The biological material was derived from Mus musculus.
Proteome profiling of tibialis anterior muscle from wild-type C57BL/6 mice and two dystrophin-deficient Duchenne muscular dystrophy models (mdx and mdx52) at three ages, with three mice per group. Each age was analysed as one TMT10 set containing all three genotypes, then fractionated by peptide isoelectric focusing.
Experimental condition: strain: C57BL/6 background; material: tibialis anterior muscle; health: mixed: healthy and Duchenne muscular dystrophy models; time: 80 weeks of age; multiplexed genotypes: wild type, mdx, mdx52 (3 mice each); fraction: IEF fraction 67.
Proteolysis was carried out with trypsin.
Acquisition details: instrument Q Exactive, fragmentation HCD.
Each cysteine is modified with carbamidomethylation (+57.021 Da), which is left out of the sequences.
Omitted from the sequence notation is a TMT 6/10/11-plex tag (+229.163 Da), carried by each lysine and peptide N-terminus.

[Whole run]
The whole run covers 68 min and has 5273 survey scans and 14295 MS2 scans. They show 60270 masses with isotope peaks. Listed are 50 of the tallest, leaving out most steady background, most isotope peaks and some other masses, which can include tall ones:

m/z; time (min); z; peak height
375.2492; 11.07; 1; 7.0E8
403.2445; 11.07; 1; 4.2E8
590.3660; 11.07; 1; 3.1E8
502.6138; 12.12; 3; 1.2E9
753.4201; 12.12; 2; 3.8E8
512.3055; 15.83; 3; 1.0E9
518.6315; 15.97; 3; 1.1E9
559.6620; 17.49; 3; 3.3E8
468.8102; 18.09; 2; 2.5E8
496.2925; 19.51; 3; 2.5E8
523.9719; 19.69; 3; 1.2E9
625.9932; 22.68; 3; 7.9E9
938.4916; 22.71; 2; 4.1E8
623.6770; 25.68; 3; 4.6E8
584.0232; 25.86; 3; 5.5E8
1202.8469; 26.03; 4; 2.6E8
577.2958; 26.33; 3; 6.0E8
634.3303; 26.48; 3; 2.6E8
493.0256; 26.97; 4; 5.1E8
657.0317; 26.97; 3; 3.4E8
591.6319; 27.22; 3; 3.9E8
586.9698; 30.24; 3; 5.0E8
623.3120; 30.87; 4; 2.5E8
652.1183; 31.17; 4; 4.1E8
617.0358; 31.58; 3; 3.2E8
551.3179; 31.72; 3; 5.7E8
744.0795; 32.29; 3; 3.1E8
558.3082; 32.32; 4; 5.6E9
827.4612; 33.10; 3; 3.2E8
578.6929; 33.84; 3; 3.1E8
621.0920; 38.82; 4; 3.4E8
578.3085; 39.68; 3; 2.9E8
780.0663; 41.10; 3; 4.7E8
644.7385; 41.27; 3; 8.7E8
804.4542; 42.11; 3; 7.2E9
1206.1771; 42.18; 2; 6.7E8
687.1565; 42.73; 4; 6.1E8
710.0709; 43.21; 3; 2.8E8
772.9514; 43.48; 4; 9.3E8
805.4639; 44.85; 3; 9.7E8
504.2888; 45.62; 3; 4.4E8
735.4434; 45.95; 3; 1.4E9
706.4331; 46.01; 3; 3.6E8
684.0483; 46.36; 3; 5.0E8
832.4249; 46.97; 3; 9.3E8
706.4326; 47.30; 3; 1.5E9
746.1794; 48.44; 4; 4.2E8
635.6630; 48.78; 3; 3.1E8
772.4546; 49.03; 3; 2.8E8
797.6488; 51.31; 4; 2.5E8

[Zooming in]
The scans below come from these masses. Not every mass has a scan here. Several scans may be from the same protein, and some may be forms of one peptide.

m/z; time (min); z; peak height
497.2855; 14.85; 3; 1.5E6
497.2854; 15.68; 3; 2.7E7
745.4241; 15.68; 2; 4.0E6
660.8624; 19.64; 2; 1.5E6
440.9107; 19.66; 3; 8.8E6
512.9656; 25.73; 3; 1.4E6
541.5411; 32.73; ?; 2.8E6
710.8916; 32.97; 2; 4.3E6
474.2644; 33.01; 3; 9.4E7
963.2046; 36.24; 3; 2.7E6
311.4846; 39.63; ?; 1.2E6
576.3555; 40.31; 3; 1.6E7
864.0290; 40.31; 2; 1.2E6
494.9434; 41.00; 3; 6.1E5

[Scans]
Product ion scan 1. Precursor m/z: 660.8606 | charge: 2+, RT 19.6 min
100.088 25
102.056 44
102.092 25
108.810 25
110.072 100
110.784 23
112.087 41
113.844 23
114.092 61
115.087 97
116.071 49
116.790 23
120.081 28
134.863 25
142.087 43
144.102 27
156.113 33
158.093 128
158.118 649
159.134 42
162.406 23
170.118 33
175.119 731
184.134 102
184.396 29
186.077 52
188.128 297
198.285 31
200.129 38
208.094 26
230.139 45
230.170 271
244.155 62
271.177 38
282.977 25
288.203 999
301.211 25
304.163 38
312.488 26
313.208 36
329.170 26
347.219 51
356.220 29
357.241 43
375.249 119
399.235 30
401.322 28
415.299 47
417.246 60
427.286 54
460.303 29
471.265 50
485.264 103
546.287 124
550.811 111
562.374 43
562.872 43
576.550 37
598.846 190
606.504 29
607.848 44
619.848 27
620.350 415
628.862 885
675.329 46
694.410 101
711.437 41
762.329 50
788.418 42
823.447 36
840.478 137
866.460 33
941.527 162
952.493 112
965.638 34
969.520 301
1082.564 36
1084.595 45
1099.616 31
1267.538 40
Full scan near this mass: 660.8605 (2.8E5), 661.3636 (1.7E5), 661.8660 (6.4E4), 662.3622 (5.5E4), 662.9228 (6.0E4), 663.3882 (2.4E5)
Match: M[Oxidation]RIEEEIR
Confidence in the match: 99%
Alternative assignments: none
Source protein: Plectin (Plec, Q9QXS1)
Peak annotations: 102.056 imm. E | 112.087 imm. R-NH3 | 158.093 y(1)-NH3 | 175.119 y(1) | 230.170 intact tag | 271.177 y(2)-NH3 | 288.203 y(2) | 399.235 y(3)-H2O | 417.246 y(3) | 546.287 y(4) | 628.862 parent-CH4SO^2 | 675.329 y(5) | 711.437 b(4)-CH4SO | 788.418 y(6) | 840.478 b(5)-CH4SO | 969.520 b(6)-CH4SO

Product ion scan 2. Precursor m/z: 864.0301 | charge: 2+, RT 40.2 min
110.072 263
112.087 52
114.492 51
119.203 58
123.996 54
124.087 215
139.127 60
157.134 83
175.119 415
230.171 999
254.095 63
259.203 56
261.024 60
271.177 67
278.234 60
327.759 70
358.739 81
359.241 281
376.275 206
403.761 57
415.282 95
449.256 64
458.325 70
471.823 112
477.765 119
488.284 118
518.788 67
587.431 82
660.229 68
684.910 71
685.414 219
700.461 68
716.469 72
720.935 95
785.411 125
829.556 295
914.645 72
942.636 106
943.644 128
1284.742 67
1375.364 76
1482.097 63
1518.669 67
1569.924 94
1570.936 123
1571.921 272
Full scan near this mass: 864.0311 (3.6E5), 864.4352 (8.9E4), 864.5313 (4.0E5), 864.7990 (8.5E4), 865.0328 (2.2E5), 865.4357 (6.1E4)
Match: KELIPAEEALR
Confidence in the match: 99%
Alternative assignments: none
Source protein: Plectin (Plec, Q9QXS1)
Peak annotations: 112.087 imm. R-NH3 | 175.119 y(1) | 230.171 intact tag | 271.177 y(2)-NH3 | 359.241 y(3) | 488.284 y(4) | 587.431 b(1) | 684.910 b(8)^2 | 716.469 b(2) | 785.411 y(7) | 829.556 b(3) | 914.645 a(4) | 942.636 b(4)

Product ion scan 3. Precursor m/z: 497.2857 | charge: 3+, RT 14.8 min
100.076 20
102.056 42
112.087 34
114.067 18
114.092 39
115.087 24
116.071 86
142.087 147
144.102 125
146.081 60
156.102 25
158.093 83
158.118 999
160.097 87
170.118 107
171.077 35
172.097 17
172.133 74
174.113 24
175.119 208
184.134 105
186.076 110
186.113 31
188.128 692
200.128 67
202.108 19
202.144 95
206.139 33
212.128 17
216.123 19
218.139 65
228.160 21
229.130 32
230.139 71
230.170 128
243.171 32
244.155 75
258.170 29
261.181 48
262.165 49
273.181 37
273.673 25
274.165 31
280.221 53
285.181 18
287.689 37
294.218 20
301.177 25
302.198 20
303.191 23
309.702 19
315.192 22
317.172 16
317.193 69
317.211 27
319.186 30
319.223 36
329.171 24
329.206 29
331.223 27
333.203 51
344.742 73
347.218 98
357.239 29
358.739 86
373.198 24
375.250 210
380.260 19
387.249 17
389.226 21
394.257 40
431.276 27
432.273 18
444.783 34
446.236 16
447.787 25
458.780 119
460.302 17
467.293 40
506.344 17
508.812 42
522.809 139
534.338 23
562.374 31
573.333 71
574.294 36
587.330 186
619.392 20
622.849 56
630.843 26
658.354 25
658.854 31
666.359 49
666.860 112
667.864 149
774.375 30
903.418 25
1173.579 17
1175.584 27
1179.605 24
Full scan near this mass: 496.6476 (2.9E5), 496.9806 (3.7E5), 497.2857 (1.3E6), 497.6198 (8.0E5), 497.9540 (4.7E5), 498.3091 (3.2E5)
Match: KEAEQEAAR
Confidence in the match: 99%
Alternative assignments: none
Source protein: Plectin (Plec, Q9QXS1)
Peak annotations: 102.056 imm. E | 112.087 imm. R-NH3 | 158.093 y(1)-NH3 | 175.119 y(1) | 229.130 y(2)-NH3 | 230.170 intact tag | 294.218 b(1)^2 | 317.193 y(3) | 358.739 b(2)^2 | 394.257 b(3)^2 | 446.236 y(4) | 458.780 b(4)^2 | 522.809 b(5)^2 | 574.294 y(5) | 587.330 b(6)^2 | 622.849 b(7)^2 | 774.375 y(7) | 903.418 y(8)

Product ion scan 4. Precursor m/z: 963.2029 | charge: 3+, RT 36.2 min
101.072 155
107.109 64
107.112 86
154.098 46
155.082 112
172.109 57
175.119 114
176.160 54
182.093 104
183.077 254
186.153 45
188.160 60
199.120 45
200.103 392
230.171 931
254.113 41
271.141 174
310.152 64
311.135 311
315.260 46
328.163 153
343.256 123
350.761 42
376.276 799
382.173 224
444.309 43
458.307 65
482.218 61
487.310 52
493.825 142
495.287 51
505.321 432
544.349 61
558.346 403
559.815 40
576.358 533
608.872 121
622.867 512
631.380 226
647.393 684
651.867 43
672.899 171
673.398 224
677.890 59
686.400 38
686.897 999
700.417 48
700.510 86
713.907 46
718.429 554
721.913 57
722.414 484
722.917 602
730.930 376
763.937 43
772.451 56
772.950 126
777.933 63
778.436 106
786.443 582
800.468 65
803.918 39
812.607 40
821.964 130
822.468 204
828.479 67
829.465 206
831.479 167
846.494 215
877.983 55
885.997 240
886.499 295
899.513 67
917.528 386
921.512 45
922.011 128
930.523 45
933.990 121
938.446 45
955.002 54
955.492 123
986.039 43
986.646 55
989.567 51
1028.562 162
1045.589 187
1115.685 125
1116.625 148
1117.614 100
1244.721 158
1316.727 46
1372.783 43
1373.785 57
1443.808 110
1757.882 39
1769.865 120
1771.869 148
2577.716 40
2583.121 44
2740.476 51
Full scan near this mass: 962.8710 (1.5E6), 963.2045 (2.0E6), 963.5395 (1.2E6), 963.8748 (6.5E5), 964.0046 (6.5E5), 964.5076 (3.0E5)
Match: LKQSAEEQAQAQAQAQAAAEK picked at isotope +1
Confidence in the match: 90%
Alternative assignments: none
Source protein: Plectin (Plec, Q9QXS1)
Peak annotations: 101.072 imm. Q | 172.109 int. QA-CO | 200.103 int. QA | 230.171 intact tag | 271.141 int. AQA | 315.260 a(1) | 328.163 int. QAQ | 343.256 b(1) | 350.761 b(2)^2 | 376.276 y(1) | 458.307 b(4)^2 | 487.310 y(2)-H2O | 493.825 b(5)^2 | 505.321 y(2) | 558.346 b(6)^2 | 576.358 y(3) | 622.867 b(7)^2 | 647.393 y(4) | 677.890 b(8)-H2O^2 | 686.897 b(8)^2 | 700.417 y(5)-H2O | 700.510 b(2) | 713.907 b(9)-NH3^2 | 718.429 y(5) | 722.414 b(9)^2 | 722.917 b(9)^2+i | 777.933 b(10)-NH3^2 | 778.436 b(10)-NH3^2+i | 786.443 b(10)^2 | 821.964 b(11)^2 | 822.468 b(11)^2+i | 828.479 y(6)-H2O | 829.465 y(6)-NH3 | 846.494 y(6) | 885.997 b(12)^2 | 886.499 b(12)^2+i | 899.513 y(7)-H2O | 917.528 y(7) | 921.512 b(13)^2 | 922.011 b(13)^2+i | 986.646 b(5) | 1028.562 y(8)-NH3 | 1045.589 y(8) | 1115.685 b(6) | 1116.625 y(9) | 1244.721 b(7) | 1372.783 b(8) | 1373.785 b(8)+i | 1443.808 parent^2

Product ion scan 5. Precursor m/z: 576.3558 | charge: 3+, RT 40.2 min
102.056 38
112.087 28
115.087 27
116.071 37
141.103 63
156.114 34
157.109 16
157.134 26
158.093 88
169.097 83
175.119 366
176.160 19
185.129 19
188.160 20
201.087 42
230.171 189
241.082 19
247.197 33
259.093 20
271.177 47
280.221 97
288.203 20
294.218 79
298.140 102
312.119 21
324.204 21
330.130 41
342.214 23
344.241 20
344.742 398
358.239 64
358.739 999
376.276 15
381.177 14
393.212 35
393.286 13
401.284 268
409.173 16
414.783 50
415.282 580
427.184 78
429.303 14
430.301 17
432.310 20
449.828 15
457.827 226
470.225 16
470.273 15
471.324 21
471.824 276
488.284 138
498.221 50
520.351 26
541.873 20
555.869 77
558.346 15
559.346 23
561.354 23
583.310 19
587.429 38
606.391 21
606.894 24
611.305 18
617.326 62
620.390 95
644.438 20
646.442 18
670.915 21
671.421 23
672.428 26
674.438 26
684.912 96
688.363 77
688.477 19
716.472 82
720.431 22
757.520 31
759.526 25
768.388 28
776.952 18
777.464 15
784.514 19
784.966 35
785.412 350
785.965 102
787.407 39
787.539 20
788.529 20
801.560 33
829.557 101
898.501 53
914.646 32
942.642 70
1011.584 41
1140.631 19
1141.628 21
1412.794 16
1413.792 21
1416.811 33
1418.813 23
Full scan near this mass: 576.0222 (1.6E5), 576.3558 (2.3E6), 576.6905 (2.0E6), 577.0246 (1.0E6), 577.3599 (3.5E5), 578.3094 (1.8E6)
Same neutral mass as scan 2, in a different charge state and at about the same time. Recurring here: that scan's b(1), b(2), b(3), b(4), b(8)^2, y(1), y(4) and y(7).
Match: KELIPAEEALR
Confidence in the match: 99%
Alternative assignments: none
Source protein: Plectin (Plec, Q9QXS1)
Peak annotations: 102.056 imm. E | 112.087 imm. R-NH3 | 141.103 int. PA-CO | 157.109 y(1)-H2O | 157.134 int. AL-CO | 158.093 y(1)-NH3 | 169.097 int. PA | 175.119 y(1) | 185.129 int. AL | 201.087 int. AE | 230.171 intact tag | 241.082 int. EE-H2O | 259.093 int. EE | 271.177 y(2)-NH3 | 288.203 y(2) | 294.218 b(1)^2 | 298.140 int. PAE | 312.119 int. AEE-H2O | 330.130 int. AEE | 342.214 y(3)-NH3 | 358.739 b(2)^2 | 393.212 y(7)^2 | 415.282 b(3)^2 | 427.184 int. PAEE | 470.273 y(4)-H2O | 471.824 b(4)^2 | 488.284 y(4) | 498.221 int. PAEEA | 520.351 b(5)^2 | 555.869 b(6)^2 | 587.429 b(1) | 611.305 int. PAEEAL | 617.326 y(5) | 620.390 b(7)^2 | 684.912 b(8)^2 | 688.363 y(6) | 688.477 a(2) | 716.472 b(2) | 720.431 b(9)^2 | 768.388 y(7)-NH3 | 785.412 y(7) | 801.560 a(3) | 829.557 b(3) | 898.501 y(8) | 914.646 a(4) | 942.642 b(4) | 1011.584 y(9) | 1140.631 y(10) | 1141.628 y(10)+i

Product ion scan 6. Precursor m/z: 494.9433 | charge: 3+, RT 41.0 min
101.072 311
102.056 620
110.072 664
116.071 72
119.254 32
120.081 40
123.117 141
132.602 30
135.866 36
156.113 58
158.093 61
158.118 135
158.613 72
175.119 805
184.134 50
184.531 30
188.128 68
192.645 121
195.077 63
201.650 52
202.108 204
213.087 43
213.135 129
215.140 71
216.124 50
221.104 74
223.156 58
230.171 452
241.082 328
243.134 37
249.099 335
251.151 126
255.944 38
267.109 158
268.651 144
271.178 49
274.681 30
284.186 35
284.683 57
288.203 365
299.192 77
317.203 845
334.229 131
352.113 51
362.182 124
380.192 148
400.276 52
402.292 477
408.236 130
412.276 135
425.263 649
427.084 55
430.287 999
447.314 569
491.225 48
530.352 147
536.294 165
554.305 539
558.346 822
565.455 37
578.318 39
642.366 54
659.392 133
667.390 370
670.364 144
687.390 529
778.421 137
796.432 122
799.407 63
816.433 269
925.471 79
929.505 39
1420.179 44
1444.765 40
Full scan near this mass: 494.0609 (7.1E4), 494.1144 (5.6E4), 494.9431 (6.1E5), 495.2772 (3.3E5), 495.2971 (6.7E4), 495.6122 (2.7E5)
Match: SIQEELQ[Deamidated]HLR
Confidence in the match: 99%
Alternative assignments: none
Source protein: Plectin (Plec, Q9QXS1)
Peak annotations: 101.072 imm. Q | 102.056 imm. E | 110.072 imm. H | 158.093 y(1)-NH3 | 175.119 y(1) | 213.135 y(3)^2 | 215.140 int. EL-CO | 223.156 int. HL-CO | 230.171 intact tag | 243.134 int. EL | 251.151 int. HL | 267.109 int. Q[Deamidated]H | 271.178 y(2)-NH3 | 288.203 y(2) | 317.203 b(1) | 380.192 int. LQ[Deamidated]H | 402.292 a(2) | 408.236 y(3)-NH3 | 412.276 b(2)-H2O | 425.263 y(3) | 430.287 b(2) | 530.352 a(3) | 536.294 y(4)-H2O | 554.305 y(4) | 558.346 b(3) | 659.392 a(4) | 667.390 y(5) | 670.364 b(4)-NH3 | 687.390 b(4) | 778.421 y(6)-H2O | 796.432 y(6) | 799.407 b(5)-NH3 | 816.433 b(5) | 925.471 y(7)

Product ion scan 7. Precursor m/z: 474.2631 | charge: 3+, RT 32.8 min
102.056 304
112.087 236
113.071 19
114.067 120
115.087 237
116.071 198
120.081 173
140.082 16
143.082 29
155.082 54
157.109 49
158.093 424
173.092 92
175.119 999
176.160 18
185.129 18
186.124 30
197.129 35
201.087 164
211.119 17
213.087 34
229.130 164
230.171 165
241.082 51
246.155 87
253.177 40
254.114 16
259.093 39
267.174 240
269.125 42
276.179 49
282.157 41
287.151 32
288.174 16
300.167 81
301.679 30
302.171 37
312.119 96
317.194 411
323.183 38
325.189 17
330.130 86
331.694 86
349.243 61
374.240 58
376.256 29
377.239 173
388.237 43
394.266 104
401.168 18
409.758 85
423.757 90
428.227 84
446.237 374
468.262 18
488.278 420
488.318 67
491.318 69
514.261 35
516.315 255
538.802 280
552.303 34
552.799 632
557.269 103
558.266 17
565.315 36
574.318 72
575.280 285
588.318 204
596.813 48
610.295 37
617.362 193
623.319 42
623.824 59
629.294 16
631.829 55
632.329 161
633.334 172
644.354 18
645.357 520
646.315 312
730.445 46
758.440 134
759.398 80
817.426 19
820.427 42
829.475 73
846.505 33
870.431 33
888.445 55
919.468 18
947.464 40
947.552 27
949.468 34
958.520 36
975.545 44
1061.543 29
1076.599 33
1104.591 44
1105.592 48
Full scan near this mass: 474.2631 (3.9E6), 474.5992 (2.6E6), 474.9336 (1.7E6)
Match: FRELAEEAAR
Confidence in the match: 99%
Alternative assignments: none
Source protein: Plectin (Plec, Q9QXS1)
Peak annotations: 102.056 imm. E | 112.087 imm. R-NH3 | 115.087 int. AA-CO | 120.081 imm. F | 143.082 int. AA | 157.109 y(1)-H2O | 158.093 y(1)-NH3 | 173.092 int. AE-CO | 175.119 y(1) | 185.129 int. LA | 201.087 int. AE | 229.130 y(2)-NH3 | 230.171 intact tag | 241.082 int. EE-H2O | 246.155 y(2) | 259.093 int. EE | 267.174 b(2)^2 | 300.167 y(3)-NH3 | 312.119 int. AEE-H2O | 317.194 y(3) | 323.183 b(3)-NH3^2 | 330.130 int. AEE | 331.694 b(3)^2 | 349.243 a(1) | 377.239 b(1) | 388.237 b(4)^2 | 401.168 int. AEEA | 423.757 b(5)^2 | 428.227 y(4)-H2O | 446.237 y(4) | 468.262 parent-H2O^3 | 488.278 b(6)^2 | 514.261 y(9)-NH3^2 | 516.315 b(2)-NH3 | 552.799 b(7)^2 | 557.269 y(5)-H2O | 575.280 y(5) | 588.318 b(8)^2 | 629.294 y(6)-NH3 | 645.357 b(3)-NH3 | 646.315 y(6) | 758.440 b(4)-NH3 | 759.398 y(7) | 829.475 b(5)-NH3 | 846.505 b(5) | 870.431 y(8)-H2O | 888.445 y(8) | 947.552 a(6) | 958.520 b(6)-NH3 | 975.545 b(6) | 1076.599 a(7) | 1104.591 b(7) | 1105.592 b(7)+i

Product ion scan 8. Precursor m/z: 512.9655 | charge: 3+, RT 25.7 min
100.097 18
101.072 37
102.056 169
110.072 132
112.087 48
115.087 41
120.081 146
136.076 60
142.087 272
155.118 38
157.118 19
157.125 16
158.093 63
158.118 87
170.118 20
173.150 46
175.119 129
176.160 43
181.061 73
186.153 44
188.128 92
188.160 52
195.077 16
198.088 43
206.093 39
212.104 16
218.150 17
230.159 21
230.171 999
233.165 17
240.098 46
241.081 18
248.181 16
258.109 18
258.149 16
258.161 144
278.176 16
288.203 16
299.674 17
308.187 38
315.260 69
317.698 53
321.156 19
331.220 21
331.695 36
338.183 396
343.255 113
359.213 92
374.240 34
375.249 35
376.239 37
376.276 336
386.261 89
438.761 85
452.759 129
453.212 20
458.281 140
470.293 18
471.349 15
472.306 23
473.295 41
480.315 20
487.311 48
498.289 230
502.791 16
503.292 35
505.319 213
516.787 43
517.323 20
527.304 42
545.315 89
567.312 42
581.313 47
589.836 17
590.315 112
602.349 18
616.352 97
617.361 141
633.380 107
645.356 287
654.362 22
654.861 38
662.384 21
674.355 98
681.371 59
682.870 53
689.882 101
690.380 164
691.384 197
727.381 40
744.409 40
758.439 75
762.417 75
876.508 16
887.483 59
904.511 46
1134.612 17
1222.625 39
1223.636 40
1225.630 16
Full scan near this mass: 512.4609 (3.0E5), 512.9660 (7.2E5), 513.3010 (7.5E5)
Match: ERFIEQEK
Confidence in the match: 99%
Alternative assignments: none
Source protein: Plectin (Plec, Q9QXS1)
Peak annotations: 101.072 imm. Q | 102.056 imm. E | 112.087 imm. R-NH3 | 120.081 imm. F | 230.171 intact tag | 258.161 b(2)^2 | 308.187 y(3)-H2O^2 | 331.220 a(1) | 331.695 b(3)^2 | 359.213 b(1) | 376.276 y(1) | 452.759 b(5)^2 | 487.311 y(2)-H2O | 498.289 b(2)-NH3 | 505.319 y(2) | 516.787 b(6)^2 | 581.313 b(7)^2 | 589.836 y(7)^2 | 616.352 y(3)-NH3 | 633.380 y(3) | 645.356 b(3)-NH3 | 662.384 b(3) | 744.409 y(4)-H2O | 758.439 b(4)-NH3 | 762.417 y(4) | 887.483 b(5)-NH3 | 904.511 b(5)

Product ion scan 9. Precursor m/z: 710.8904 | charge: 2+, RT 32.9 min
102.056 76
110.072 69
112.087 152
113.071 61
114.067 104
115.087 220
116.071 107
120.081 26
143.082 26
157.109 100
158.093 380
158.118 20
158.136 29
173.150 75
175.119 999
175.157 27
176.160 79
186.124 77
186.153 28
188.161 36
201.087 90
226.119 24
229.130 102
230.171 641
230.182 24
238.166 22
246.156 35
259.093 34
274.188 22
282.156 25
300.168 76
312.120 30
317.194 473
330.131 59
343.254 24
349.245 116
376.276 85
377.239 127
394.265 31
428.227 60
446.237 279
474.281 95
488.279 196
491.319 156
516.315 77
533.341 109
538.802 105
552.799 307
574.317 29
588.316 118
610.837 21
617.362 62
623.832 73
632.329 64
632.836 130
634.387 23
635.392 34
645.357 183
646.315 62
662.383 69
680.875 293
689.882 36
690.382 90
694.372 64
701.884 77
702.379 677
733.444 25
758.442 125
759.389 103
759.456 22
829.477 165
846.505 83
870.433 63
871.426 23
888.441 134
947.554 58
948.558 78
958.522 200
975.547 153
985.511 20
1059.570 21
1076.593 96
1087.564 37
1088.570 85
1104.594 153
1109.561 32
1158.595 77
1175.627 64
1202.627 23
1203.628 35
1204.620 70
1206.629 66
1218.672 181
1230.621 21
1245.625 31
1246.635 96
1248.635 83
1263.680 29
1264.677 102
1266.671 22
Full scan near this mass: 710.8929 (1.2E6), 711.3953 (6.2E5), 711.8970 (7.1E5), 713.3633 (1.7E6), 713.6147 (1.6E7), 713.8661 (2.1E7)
Same neutral mass as scan 7, at another charge and at about the same time. Shared peaks include that scan's b(7)^2, b(8)^2, y(1), y(2), y(3), y(4), y(6) and y(8).
Match: FRELAEEAAR
Confidence in the match: 99%
Alternative assignments: none
Source protein: Plectin (Plec, Q9QXS1)
Peak annotations: 102.056 imm. E | 112.087 imm. R-NH3 | 115.087 int. AA-CO | 120.081 imm. F | 143.082 int. AA | 157.109 y(1)-H2O | 158.093 y(1)-NH3 | 175.119 y(1) | 201.087 int. AE | 229.130 y(2)-NH3 | 230.171 intact tag | 246.156 y(2) | 259.093 int. EE | 300.168 y(3)-NH3 | 312.120 int. AEE-H2O | 317.194 y(3) | 330.131 int. AEE | 349.245 a(1) | 377.239 b(1) | 428.227 y(4)-H2O | 446.237 y(4) | 488.279 b(6)^2 | 516.315 b(2)-NH3 | 533.341 b(2) | 552.799 b(7)^2 | 588.316 b(8)^2 | 623.832 b(9)^2 | 634.387 a(3) | 645.357 b(3)-NH3 | 646.315 y(6) | 662.383 b(3) | 701.884 parent-H2O^2 | 702.379 parent-NH3^2 | 758.442 b(4)-NH3 | 829.477 b(5)-NH3 | 846.505 b(5) | 870.433 y(8)-H2O | 888.441 y(8) | 947.554 a(6) | 958.522 b(6)-NH3 | 975.547 b(6) | 1076.593 a(7) | 1087.564 b(7)-NH3 | 1104.594 b(7) | 1158.595 b(8)-NH3 | 1175.627 b(8)

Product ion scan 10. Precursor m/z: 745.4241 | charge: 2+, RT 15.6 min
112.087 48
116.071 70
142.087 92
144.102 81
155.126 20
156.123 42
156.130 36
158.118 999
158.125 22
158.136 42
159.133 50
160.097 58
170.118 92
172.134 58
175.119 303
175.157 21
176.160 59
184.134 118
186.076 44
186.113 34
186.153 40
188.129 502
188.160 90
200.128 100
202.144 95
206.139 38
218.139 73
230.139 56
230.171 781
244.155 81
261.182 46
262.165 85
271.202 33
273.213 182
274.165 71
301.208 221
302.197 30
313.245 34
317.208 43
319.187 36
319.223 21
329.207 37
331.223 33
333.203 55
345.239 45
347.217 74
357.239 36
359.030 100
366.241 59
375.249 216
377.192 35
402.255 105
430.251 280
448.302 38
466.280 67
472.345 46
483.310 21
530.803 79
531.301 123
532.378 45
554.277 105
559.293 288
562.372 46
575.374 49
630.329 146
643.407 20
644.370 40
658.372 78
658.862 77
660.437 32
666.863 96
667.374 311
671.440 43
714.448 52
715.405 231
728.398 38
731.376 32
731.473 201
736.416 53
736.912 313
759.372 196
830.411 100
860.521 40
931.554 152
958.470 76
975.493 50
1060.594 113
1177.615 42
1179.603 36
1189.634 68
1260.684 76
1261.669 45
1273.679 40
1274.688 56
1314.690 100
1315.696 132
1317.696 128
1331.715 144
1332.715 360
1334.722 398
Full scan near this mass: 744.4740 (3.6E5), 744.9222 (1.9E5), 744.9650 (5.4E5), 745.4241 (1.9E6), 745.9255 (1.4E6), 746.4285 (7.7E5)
Match: AEEAEAQKR
Confidence in the match: 99%
Alternative assignments: none
Source protein: Plectin (Plec, Q9QXS1)
Peak annotations: 112.087 imm. R-NH3 | 175.119 y(1) | 230.171 intact tag | 273.213 a(1) | 301.208 b(1) | 366.241 y(4)^2 | 402.255 a(2) | 430.251 b(2) | 466.280 y(6)^2 | 530.803 y(7)^2 | 531.301 a(3) | 532.378 y(2) | 559.293 b(3) | 630.329 b(4) | 643.407 y(3)-NH3 | 658.372 b(8)^2 | 660.437 y(3) | 714.448 y(4)-NH3 | 731.376 a(5) | 731.473 y(4) | 736.416 parent-H2O^2 | 736.912 parent-NH3^2 | 759.372 b(5) | 830.411 b(6) | 860.521 y(5) | 931.554 y(6) | 958.470 b(7) | 1060.594 y(7) | 1189.634 y(8)

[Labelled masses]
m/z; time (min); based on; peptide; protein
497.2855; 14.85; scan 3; KEAEQEAAR; Plec
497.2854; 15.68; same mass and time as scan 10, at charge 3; AEEAEAQKR; Plec
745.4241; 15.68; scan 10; AEEAEAQKR; Plec
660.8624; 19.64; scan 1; M[Oxidation]RIEEEIR; Plec
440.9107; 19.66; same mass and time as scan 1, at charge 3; M[Oxidation]RIEEEIR; Plec
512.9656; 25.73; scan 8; ERFIEQEK; Plec
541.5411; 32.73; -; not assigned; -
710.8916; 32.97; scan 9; FRELAEEAAR; Plec
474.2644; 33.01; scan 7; FRELAEEAAR; Plec
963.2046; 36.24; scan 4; LKQSAEEQAQAQAQAQAAAEK picked at isotope +1; Plec
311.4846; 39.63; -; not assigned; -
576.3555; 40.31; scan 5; KELIPAEEALR; Plec
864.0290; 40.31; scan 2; KELIPAEEALR; Plec
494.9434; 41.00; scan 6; SIQEELQ[Deamidated]HLR; Plec

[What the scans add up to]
- Scans 1, 2, 3, 4, 5, 6, 7, 8, 9 and 10: 8 peptides of Plectin (Plec, Q9QXS1). These scans cover residues 1562-1571, 1593-1600, 1627-1635, 1941-1950, 2262-2282, 2285-2293, 2651-2658 and 3932-3942 of its 4691 residues.